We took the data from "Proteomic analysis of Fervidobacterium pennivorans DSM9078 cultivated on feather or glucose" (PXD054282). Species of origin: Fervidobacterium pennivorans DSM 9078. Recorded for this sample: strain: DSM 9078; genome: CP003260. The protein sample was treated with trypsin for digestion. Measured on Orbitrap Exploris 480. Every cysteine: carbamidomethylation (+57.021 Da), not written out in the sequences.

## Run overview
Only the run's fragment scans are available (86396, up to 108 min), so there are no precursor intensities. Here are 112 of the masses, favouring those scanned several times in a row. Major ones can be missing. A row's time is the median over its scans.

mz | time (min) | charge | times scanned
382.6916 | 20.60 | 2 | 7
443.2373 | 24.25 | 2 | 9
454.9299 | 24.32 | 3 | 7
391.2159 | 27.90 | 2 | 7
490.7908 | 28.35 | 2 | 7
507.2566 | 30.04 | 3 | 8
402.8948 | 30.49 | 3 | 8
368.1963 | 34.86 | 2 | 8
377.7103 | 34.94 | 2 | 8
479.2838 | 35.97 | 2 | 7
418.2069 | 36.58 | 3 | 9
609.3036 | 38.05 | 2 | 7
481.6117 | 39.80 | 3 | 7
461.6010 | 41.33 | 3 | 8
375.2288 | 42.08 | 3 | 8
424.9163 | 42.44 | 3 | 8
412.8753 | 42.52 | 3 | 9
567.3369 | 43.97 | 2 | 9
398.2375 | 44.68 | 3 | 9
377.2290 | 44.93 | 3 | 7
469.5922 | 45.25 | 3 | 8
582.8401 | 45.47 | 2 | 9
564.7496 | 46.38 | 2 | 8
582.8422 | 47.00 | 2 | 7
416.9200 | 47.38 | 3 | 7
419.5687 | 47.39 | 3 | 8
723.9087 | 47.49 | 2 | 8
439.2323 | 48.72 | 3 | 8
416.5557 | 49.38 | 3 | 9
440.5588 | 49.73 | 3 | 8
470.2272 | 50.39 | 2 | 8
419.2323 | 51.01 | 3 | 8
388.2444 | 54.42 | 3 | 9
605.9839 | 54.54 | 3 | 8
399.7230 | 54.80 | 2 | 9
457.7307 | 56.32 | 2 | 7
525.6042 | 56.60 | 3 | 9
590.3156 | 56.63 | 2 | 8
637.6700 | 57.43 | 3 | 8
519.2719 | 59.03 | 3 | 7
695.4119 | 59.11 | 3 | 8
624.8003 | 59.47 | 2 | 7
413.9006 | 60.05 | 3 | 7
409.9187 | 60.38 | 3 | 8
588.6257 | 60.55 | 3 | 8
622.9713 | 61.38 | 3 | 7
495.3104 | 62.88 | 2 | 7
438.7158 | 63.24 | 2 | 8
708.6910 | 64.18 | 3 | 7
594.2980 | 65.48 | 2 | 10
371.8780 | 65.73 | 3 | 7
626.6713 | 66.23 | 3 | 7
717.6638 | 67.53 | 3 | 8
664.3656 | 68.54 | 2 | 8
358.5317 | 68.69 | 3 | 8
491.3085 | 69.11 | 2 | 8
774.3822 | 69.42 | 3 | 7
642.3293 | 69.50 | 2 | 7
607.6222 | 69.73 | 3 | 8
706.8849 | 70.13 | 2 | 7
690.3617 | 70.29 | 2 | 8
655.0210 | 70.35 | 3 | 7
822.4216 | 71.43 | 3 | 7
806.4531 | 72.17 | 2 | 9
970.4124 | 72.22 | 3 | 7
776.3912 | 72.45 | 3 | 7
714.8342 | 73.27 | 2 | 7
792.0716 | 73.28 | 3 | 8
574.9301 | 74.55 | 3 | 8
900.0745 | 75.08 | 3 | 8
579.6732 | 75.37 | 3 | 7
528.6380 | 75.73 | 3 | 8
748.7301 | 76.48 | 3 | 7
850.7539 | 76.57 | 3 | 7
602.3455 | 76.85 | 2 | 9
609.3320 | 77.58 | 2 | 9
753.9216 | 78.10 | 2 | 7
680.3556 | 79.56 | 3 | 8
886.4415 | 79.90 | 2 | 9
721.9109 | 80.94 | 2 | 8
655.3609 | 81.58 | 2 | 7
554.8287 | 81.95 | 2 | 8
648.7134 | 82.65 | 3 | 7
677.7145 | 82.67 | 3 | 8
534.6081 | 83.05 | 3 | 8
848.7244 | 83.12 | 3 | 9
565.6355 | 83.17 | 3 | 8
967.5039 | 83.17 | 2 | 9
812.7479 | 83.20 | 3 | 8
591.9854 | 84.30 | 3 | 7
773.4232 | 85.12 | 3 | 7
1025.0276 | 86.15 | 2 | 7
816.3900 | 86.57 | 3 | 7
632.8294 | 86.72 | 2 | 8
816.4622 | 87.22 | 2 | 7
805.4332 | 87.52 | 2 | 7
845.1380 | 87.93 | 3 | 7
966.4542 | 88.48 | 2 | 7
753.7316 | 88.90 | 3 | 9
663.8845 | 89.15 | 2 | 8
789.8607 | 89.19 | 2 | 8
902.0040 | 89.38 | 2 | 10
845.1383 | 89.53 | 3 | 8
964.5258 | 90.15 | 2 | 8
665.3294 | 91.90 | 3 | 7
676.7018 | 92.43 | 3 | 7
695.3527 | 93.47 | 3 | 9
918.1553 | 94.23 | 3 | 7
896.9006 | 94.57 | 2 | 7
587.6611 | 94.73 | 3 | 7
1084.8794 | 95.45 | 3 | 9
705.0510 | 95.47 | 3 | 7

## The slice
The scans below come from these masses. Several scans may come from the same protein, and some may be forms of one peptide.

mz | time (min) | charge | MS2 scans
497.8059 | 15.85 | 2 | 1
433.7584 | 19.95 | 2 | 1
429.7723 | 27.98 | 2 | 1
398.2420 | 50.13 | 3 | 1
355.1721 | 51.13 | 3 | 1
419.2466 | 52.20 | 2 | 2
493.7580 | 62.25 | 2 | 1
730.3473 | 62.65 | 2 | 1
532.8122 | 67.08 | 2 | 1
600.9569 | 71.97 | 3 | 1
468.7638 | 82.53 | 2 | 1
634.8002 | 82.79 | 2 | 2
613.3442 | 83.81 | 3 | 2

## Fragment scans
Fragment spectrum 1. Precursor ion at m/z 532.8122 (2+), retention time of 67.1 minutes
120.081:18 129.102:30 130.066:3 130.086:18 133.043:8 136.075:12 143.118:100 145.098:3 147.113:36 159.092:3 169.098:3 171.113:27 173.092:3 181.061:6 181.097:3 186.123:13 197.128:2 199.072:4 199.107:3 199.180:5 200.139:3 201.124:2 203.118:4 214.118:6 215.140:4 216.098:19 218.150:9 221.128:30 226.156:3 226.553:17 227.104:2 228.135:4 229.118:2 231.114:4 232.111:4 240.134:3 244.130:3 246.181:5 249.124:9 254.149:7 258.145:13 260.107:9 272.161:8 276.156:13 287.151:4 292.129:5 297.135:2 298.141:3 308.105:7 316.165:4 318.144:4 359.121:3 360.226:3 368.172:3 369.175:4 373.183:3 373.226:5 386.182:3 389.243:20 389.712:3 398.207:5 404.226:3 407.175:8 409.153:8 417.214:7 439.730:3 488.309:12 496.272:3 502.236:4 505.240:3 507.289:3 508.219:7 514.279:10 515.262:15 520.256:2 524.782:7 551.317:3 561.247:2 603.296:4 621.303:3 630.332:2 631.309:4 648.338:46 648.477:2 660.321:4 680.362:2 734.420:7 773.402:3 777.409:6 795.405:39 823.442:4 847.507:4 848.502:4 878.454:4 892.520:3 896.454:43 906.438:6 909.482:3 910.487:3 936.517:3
Best candidate: KLDLAMFVK
Certainty: probable
Protein: Methylglyoxal synthase (mgsA, H9U9Q5)
Marked peaks:
mz,ion
147.113,y1
129.102,y1-H2O
130.086,y1-NH3
120.081,imm. F
246.181,y2
823.442,y7
936.517,y8
Probable co-eluting peptide: GLTFCVLEK (2+), giving b2 171.113, b3 272.161, y2 276.156, y4 488.309, y5 648.338, y6 795.405, y7 896.454

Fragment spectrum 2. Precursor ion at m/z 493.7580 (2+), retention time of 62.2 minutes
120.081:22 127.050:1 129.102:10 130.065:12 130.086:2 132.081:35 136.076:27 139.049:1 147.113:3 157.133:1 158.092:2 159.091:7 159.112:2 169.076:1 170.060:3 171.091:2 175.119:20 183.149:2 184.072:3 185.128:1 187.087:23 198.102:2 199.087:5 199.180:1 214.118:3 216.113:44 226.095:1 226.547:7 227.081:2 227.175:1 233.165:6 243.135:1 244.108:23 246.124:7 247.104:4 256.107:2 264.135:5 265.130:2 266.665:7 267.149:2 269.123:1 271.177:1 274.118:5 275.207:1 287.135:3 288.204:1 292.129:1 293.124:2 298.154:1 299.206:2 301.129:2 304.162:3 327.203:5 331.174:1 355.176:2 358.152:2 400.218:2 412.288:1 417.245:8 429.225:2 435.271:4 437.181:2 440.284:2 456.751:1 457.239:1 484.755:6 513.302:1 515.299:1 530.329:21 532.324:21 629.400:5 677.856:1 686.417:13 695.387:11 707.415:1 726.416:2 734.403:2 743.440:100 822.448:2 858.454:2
Best candidate: QYYPFLR
Certainty: confident
Protein: DUF2194 domain-containing protein (Ferpe_0917, H9UBY5)
Marked peaks:
mz,ion
136.076,imm. Y
120.081,imm. F
532.324,y4
175.119,y1
695.387,y5
266.665,y4++
484.755,prec-H2O++
274.118,b2-H2O
264.135,a2
435.271,y3
858.454,y6
437.181,b3-H2O
158.092,y1-NH3
292.129,b2
271.177,y2-NH3
288.204,y2
515.299,y4-NH3

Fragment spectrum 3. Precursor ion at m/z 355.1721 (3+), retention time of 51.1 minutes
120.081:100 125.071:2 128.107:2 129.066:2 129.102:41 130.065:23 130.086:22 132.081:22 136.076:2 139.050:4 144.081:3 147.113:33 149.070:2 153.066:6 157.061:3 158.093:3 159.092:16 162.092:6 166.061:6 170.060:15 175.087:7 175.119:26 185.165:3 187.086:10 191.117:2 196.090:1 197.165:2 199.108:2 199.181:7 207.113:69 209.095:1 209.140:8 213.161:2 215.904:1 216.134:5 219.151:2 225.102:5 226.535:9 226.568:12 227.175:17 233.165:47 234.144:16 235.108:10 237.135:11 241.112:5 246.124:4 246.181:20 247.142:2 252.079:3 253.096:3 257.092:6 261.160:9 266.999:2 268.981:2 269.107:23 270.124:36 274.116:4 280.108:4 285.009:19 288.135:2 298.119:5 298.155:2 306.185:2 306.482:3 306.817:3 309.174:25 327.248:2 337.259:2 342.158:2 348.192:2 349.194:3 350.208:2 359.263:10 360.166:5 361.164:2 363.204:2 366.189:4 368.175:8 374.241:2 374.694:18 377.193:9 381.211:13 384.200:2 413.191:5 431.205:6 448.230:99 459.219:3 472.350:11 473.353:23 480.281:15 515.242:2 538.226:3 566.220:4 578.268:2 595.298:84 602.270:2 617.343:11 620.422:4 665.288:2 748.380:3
Best candidate: EWMHVFSK
Certainty: confident
Protein: Methylglyoxal synthase (mgsA, H9U9Q5)
Marked peaks:
mz,ion
120.081,imm. F
129.102,y1-H2O
147.113,y1
309.174,y5++
130.086,y1-NH3
374.694,y6++
234.144,y2
159.092,imm. W
480.281,y4
381.211,y3
617.343,y5
368.175,MHV internal
298.119,b2-H2O
216.134,y2-H2O
566.220,b4-H2O
459.219,y7-NH3++
748.380,y6
515.242,MHVF internal
665.288,b5-H2O
288.135,a2
384.200,HVF internal
363.204,y3-H2O

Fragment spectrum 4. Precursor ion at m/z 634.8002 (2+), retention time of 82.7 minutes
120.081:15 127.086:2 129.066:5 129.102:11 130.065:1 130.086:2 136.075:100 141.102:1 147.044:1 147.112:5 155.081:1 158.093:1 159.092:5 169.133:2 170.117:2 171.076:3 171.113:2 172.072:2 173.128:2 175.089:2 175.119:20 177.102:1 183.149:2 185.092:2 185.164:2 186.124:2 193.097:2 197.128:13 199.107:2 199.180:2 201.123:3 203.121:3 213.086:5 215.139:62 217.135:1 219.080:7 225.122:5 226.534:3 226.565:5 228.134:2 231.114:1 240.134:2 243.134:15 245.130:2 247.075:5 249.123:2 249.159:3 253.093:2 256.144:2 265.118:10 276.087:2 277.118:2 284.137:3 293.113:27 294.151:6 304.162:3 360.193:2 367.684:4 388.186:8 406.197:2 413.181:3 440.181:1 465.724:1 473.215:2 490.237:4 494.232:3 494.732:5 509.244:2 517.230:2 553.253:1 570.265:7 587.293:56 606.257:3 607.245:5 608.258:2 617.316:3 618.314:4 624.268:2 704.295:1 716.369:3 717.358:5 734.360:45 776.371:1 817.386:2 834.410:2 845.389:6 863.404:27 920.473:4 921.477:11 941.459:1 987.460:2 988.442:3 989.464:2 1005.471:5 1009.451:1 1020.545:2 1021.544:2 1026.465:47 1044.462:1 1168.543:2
Best candidate: EIYEFPWER
Certainty: confident
Protein: Uncharacterized protein (Ferpe_1787, H9UE97)
Marked peaks:
mz,ion
136.075,imm. Y
215.139,a2
587.293,y4
1026.465,y7
734.360,y5
863.404,y6
293.113,YE internal
175.119,y1
120.081,imm. F
243.134,b2
265.118,YE-CO internal
388.186,b3-H2O
570.265,y4-NH3
294.151,y4++
845.389,y6-H2O
159.092,imm. W
225.122,b2-H2O
490.237,y3
367.684,y5++
284.137,PW internal
304.162,y2
413.181,PWE internal
277.118,EF internal
406.197,b3
245.130,FP internal
256.144,PW-CO internal
517.230,b4-H2O
249.123,EF-CO internal
473.215,y3-NH3
440.181,YEF internal
158.093,y1-NH3
217.135,FP-CO internal

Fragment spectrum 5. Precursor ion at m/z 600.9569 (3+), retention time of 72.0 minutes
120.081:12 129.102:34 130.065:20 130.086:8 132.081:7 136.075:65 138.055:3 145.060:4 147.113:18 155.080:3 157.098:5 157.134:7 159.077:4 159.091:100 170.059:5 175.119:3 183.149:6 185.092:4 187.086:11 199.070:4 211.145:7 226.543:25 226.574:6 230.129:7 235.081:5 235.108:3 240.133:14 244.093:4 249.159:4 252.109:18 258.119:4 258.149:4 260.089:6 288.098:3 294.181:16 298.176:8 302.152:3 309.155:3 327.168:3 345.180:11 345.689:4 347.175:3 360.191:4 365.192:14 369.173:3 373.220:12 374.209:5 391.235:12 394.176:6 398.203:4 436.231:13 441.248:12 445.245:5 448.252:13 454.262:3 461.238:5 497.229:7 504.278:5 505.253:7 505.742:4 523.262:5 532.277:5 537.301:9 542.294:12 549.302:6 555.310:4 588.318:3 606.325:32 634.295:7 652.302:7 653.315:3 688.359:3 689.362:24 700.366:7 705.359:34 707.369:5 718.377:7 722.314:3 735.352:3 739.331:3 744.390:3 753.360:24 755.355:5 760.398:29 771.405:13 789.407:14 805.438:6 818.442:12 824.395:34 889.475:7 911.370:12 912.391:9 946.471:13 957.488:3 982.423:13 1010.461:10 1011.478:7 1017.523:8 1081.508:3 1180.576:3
Best candidate: NHLASESGDAIYTFFK with an M+1 precursor
Certainty: confident
Protein: DUF2194 domain-containing protein (Ferpe_0917, H9UBY5)
Marked peaks:
mz,ion
136.075,imm. Y
129.102,y1-H2O
705.359,y5
252.109,b2
147.113,y1
294.181,y2
365.192,b3
436.231,b4
982.423,b10
441.248,y3
542.294,y4
911.370,b9
818.442,y6
120.081,imm. F
130.086,y1-NH3
652.302,b6
505.253,b5-H2O
634.295,b6-H2O
889.475,y7
260.089,SGD internal
445.245,y7++
235.081,b2-NH3
523.262,b5
244.093,GDA internal
739.331,b7
722.314,b7-NH3

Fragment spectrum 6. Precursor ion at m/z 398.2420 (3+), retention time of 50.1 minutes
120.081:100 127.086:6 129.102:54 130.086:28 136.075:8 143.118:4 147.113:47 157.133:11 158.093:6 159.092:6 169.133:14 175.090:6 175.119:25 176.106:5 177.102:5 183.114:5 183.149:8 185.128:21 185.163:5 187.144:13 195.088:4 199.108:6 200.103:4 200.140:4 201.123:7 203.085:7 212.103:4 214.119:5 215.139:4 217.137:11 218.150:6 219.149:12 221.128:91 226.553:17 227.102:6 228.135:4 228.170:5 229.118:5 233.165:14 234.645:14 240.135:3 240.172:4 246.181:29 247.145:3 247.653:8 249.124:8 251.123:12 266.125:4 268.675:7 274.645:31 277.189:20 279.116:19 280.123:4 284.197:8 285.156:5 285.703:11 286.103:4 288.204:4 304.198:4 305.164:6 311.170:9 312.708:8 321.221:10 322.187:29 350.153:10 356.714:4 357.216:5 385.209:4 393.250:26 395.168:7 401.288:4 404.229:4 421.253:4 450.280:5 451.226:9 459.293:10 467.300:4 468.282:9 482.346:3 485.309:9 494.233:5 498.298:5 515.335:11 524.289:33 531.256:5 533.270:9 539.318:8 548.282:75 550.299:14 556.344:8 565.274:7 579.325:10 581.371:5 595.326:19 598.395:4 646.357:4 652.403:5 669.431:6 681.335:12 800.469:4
Best candidate: KKLDLAMFVK
Certainty: confident
Protein: Methylglyoxal synthase (mgsA, H9U9Q5)
Marked peaks:
mz,ion
120.081,imm. F
129.102,b2++
147.113,y1
524.289,y4
246.181,y2
130.086,y1-NH3
393.250,y3
595.326,y5
234.645,b4-NH3++
350.153,AMF internal
485.309,b4
468.282,b4-NH3
669.431,b6
652.403,b6-NH3
228.170,y2-H2O
581.371,b5-NH3
357.216,KLD internal
467.300,b4-H2O
800.469,b7
598.395,b5
240.172,b2-NH3
Probable co-eluting peptide: GHAEVALNILR (3+), giving y1 175.119, b2 195.088, b3 266.125, y2 288.204, b4 395.168, y3 401.288, b5 494.233, b6 565.274

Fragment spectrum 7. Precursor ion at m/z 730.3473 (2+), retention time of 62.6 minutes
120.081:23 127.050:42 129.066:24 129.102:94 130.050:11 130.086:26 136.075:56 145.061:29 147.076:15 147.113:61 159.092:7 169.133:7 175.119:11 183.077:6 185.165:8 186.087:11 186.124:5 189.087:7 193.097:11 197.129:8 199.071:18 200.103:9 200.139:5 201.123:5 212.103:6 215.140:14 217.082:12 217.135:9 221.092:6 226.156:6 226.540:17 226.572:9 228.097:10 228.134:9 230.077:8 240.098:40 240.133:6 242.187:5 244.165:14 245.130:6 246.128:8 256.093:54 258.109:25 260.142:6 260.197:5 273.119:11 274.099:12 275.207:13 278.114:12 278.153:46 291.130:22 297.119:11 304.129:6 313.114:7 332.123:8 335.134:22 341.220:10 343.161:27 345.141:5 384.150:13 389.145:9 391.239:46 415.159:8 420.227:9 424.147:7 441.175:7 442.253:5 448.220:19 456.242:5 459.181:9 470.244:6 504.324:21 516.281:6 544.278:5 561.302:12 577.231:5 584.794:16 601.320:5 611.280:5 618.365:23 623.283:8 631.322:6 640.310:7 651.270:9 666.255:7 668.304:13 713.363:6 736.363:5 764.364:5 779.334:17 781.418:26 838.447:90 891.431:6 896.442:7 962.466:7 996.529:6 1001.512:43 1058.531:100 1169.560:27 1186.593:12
Best candidate: GSEQGYGYNILMK
Certainty: confident
Protein: DUF2194 domain-containing protein (Ferpe_0917, H9UBY5)
Marked peaks:
mz,ion
1058.531,y9
129.102,y1-H2O
838.447,y7
147.113,y1
136.075,imm. Y
256.093,b3-H2O
278.153,y2
391.239,y3
1001.512,y8
127.050,b2-H2O
240.098,EQ-H2O internal
145.061,b2
1169.560,y10-NH3
130.086,y1-NH3
258.109,EQ internal
618.365,y5
335.134,GYN internal
504.324,y4
448.220,GYNI internal
199.071,SE-H2O internal
384.150,b4-H2O
278.114,YN internal
1186.593,y10
217.082,SE internal
274.099,b3
193.097,GY-CO internal
186.087,QG internal
341.220,NIL internal
228.134,NI internal
217.135,LM-CO internal
459.181,b5
441.175,b5-H2O
189.087,SE-CO internal
221.092,GY internal
260.142,y2-H2O
245.130,LM internal
200.139,NI-CO internal
345.141,SEQ internal

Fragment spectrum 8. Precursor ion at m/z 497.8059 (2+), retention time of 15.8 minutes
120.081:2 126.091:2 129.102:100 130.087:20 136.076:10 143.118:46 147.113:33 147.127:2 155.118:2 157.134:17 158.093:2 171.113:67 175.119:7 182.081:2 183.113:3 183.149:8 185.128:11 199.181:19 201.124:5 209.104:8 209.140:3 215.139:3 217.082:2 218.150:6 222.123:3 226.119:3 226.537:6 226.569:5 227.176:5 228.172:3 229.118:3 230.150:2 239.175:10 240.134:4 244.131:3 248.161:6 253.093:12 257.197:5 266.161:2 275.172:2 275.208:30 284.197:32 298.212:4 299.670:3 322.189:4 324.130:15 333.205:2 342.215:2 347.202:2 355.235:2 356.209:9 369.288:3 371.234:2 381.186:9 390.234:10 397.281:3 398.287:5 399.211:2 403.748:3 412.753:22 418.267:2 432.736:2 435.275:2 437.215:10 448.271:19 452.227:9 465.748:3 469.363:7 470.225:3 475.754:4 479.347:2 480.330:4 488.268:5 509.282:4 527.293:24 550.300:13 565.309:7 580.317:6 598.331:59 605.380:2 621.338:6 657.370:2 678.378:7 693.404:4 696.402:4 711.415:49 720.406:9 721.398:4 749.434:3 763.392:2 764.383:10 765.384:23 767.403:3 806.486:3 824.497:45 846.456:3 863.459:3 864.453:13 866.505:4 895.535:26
Best candidate: VALIAHDKK
Certainty: confident
Protein: Methylglyoxal synthase (mgsA, H9U9Q5)
Marked peaks:
mz,ion
129.102,y1-H2O
171.113,b2
598.331,y5
711.415,y6
143.118,a2
824.497,y7
147.113,y1
284.197,b3
275.208,y2
895.535,y8
527.293,y4
412.753,y7++
130.087,y1-NH3
448.271,y8++
199.181,LI-CO internal
157.134,AL-CO internal
324.130,AHD internal
253.093,HD internal
185.128,AL internal
390.234,y3
437.215,IAHD internal
356.209,y6++
452.227,AHDK internal
720.406,b7
381.186,HDK internal
209.104,AH internal
580.317,y5-H2O
257.197,y2-H2O
227.176,LI internal
509.282,y4-H2O
693.404,y6-H2O
322.189,IAH internal
298.212,ALI internal
806.486,y7-H2O
299.670,y5++
244.131,DK internal
369.288,a4
403.748,y7-H2O++
397.281,b4
347.202,y6-H2O++
435.275,LIAH internal
605.380,b6

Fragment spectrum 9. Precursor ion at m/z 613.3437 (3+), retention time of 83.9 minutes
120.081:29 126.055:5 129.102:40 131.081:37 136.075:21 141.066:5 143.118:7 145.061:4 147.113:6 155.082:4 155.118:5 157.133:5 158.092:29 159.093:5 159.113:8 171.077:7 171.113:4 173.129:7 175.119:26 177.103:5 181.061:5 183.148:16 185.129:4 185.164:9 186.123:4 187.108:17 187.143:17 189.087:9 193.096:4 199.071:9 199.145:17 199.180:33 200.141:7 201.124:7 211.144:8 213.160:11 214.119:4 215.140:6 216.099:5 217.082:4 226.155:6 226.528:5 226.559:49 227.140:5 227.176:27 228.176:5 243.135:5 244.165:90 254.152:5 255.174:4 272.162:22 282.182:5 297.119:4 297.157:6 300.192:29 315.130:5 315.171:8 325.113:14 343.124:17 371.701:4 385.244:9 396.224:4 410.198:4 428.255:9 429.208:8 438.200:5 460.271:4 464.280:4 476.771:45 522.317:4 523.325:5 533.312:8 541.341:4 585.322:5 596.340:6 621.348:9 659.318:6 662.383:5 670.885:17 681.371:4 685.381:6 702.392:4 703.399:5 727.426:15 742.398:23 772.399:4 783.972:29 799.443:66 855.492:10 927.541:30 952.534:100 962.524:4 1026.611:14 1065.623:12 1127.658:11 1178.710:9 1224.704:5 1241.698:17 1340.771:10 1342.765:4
Best candidate: ESGSISVLLPIGYHLPR
Certainty: confident
Protein: DUF2194 domain-containing protein (Ferpe_0917, H9UBY5)
Marked peaks:
mz,ion
952.534,y8
476.771,y8++
158.092,y1-NH3
300.192,ISV internal
175.119,y1
742.398,y6
136.075,imm. Y
343.124,b4-H2O
1065.623,y9
855.492,y7
199.071,b2-H2O
1178.710,y10
189.087,a2
533.312,y9++
685.381,y5
282.182,ISV-H2O internal
217.082,b2
522.317,y4
681.371,PIGYHL internal
371.701,y6++

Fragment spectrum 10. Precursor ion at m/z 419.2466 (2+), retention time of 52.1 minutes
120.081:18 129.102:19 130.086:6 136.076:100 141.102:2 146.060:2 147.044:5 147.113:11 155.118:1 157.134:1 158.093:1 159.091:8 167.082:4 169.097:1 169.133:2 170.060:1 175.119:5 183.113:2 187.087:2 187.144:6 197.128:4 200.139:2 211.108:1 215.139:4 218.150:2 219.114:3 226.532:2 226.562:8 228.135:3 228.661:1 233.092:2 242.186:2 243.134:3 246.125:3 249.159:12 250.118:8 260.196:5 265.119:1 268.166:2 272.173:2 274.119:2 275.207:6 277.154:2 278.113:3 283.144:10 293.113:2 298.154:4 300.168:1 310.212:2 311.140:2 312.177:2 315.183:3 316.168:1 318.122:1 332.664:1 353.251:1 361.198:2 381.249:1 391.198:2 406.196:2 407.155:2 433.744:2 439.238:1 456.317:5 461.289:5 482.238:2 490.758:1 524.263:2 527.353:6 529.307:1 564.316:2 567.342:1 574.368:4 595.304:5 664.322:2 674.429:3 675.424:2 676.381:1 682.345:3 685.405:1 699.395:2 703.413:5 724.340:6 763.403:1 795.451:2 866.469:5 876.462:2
Best candidate: YFAPVLK
Certainty: likely
Protein: DUF2194 domain-containing protein (Ferpe_0917, H9UBY5), if the peptide is right
Marked peaks:
mz,ion
136.076,imm. Y
129.102,y1-H2O
120.081,imm. F
147.113,y1
283.144,a2
527.353,y5
130.086,y1-NH3
456.317,y4
260.196,y2
197.128,PV internal
674.429,y6
219.114,FA internal
169.133,PV-CO internal
141.102,AP-CO internal
311.140,b2
242.186,y2-H2O
310.212,PVL internal
268.166,APV internal
381.249,APVL internal
169.097,AP internal
316.168,FAP internal
228.661,y4++

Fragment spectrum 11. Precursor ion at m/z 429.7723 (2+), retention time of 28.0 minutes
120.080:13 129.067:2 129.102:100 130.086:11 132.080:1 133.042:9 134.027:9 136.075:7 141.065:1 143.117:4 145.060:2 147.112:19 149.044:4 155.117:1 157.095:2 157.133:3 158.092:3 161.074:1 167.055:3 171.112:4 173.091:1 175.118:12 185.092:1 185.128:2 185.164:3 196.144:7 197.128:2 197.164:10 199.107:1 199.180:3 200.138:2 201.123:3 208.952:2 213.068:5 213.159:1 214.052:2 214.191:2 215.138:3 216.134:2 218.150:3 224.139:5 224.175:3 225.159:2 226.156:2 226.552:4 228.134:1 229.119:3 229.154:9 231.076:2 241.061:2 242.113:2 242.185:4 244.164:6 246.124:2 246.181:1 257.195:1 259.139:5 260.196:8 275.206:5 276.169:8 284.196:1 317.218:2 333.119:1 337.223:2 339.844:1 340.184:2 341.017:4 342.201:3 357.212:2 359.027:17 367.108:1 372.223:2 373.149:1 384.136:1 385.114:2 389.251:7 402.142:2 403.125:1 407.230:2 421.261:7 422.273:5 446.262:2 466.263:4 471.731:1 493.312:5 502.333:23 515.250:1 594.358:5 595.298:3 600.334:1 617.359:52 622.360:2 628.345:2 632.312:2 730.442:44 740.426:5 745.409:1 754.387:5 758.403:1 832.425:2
Best candidate: KLDIITR
Certainty: confident
Protein: DUF2194 domain-containing protein (Ferpe_0917, H9UBY5)
Marked peaks:
mz,ion
617.359,y5
730.442,y6
502.333,y4
175.118,y1
276.169,y2
421.261,prec-NH3++
389.251,y3
259.139,y2-NH3
242.185,b2
224.175,b2-H2O
342.201,LDI internal
158.092,y1-NH3
225.159,b2-NH3
357.212,b3
372.223,y3-NH3
340.184,b3-NH3
214.191,a2
600.334,y5-NH3

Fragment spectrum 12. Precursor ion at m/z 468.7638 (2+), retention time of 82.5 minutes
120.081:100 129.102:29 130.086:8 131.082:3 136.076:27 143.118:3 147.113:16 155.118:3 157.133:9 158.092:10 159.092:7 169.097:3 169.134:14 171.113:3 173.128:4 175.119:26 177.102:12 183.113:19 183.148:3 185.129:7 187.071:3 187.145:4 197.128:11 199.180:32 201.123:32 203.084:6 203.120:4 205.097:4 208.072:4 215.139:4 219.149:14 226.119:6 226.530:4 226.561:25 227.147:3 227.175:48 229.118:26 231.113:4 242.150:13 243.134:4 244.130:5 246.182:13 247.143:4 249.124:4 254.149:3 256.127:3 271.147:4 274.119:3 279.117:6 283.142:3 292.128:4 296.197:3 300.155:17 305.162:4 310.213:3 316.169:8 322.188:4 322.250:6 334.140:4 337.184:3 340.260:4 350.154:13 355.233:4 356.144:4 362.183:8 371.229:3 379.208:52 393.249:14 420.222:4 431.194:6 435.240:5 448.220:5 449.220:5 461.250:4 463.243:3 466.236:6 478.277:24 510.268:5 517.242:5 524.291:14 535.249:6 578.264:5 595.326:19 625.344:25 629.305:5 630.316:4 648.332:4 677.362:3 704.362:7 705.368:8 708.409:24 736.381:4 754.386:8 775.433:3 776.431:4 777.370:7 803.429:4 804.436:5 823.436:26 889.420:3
Compared with scan 1, this peptide measures about 128.10 Da lighter. Shared peaks include scan 1's y1, y2 and y7.
Best candidate: LDLAMFVK
Certainty: confident
Protein: Methylglyoxal synthase (mgsA, H9U9Q5)
Marked peaks:
mz,ion
120.081,imm. F
201.123,a2
129.102,y1-H2O
229.118,b2
823.436,y7
708.409,y6
595.326,y5
300.155,DLA internal
147.113,y1
393.249,y3
524.291,y4
246.182,y2
350.154,AMF internal
130.086,y1-NH3
316.169,LAM internal
431.194,DLAM internal
449.220,AMFV internal
Probable co-eluting peptide: DKGFSLEFVGFR (3+), giving y1 175.119, b2 244.130, y2 322.188, y3 379.208, b4 448.220, y4 478.277, b5 535.249, y5 625.344, b6 648.332, y6 754.386

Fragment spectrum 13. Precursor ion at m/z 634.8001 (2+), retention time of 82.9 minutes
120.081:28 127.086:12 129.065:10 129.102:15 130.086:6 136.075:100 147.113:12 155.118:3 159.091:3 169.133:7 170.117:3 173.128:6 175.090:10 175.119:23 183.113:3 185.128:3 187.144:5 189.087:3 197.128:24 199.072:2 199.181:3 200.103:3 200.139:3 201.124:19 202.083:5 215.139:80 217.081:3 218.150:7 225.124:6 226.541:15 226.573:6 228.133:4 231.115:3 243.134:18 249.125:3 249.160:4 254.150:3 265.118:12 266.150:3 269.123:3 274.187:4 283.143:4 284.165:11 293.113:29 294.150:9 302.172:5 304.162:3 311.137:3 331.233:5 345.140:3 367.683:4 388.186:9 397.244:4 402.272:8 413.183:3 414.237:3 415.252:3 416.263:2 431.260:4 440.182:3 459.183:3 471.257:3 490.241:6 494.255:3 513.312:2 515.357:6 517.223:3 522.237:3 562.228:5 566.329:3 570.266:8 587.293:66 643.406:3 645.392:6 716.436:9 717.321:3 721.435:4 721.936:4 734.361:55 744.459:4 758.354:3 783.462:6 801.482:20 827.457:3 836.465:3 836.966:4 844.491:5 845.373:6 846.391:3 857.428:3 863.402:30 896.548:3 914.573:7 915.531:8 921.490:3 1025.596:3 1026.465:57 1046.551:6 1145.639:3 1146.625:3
The same precursor as scan 4 and at about the same time. Shared peaks include that scan's y2, y3, y4, y4++, y5, y5++, y6 and y7.
Best candidate: EIYEFPWER
Certainty: confident
Protein: Uncharacterized protein (Ferpe_1787, H9UE97)
Marked peaks:
mz,ion
136.075,imm. Y
215.139,a2
587.293,y4
1026.465,y7
734.361,y5
863.402,y6
293.113,YE internal
120.081,imm. F
175.119,y1
243.134,b2
265.118,YE-CO internal
388.186,b3-H2O
294.150,y4++
570.266,y4-NH3
490.241,y3
225.124,b2-H2O
367.683,y5++
304.162,y2
440.182,YEF internal
413.183,PWE internal
159.091,imm. W

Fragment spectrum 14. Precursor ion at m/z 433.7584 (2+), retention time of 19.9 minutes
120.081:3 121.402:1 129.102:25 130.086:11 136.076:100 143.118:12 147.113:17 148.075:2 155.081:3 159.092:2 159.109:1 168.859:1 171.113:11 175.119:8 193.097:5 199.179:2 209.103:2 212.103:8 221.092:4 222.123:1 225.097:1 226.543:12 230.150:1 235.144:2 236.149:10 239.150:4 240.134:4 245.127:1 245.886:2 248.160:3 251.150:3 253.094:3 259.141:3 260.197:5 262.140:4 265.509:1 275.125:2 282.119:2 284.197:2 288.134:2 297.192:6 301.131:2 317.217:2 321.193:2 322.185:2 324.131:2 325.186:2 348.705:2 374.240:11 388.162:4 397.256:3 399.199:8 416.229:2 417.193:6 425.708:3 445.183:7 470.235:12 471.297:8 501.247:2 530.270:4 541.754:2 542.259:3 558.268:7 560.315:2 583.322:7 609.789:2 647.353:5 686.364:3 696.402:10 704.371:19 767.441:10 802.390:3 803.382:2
Relative to scan 8, the neutral mass is about 128.10 Da lighter. The peaks in common include that scan's b2, b3 and y1. Moved by the same mass: scan 8's y3 to 262.140 (y2 here), y4 to 399.199 (y3 here), y5 to 470.235 (y4 here), y6 to 583.322 (y5 here), y7 to 696.402 (y6 here).
Best candidate: VALIAHDK
Certainty: confident
Protein: Methylglyoxal synthase (mgsA, H9U9Q5)
Marked peaks:
mz,ion
129.102,y1-H2O
147.113,y1
470.235,y4
143.118,a2
130.086,y1-NH3
171.113,b2
696.402,y6
767.441,y7
399.199,y3
583.322,y5
262.140,y2
322.185,IAH internal
324.131,AHD internal
284.197,b3
348.705,y6++

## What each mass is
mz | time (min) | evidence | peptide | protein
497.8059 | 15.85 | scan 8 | VALIAHDKK | mgsA
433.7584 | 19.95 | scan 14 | VALIAHDK | mgsA
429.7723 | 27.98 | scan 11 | KLDIITR | DUF2194 domain-containing protein (H9UBY5)
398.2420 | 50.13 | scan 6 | KKLDLAMFVK | mgsA
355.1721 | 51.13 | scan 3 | EWMHVFSK | mgsA
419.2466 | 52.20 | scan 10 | YFAPVLK (uncertain) | DUF2194 domain-containing protein (H9UBY5), if the peptide is right
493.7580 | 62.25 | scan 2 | QYYPFLR | DUF2194 domain-containing protein (H9UBY5)
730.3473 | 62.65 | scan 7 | GSEQGYGYNILMK | DUF2194 domain-containing protein (H9UBY5)
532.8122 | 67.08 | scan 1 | KLDLAMFVK | mgsA
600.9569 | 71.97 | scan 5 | NHLASESGDAIYTFFK with an M+1 precursor | DUF2194 domain-containing protein (H9UBY5)
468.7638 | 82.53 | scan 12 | LDLAMFVK | mgsA
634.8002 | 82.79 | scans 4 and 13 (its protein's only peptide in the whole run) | EIYEFPWER | Uncharacterized protein (H9UE97) (rests on one peptide)
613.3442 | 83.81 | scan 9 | ESGSISVLLPIGYHLPR | DUF2194 domain-containing protein (H9UBY5)

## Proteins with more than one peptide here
- Scans 1, 3, 6, 8, 12 and 14: 6 peptides of Methylglyoxal synthase (mgsA, H9U9Q5). These scans cover residues 6-31 of its 136 residues.
- Scans 2, 5, 7, 9 and 11: 5 peptides of DUF2194 domain-containing protein (Ferpe_0917, H9UBY5). These scans cover residues 35-47, 424-430, 657-679 and 687-703 of its 741 residues. Scan 10 may belong here too.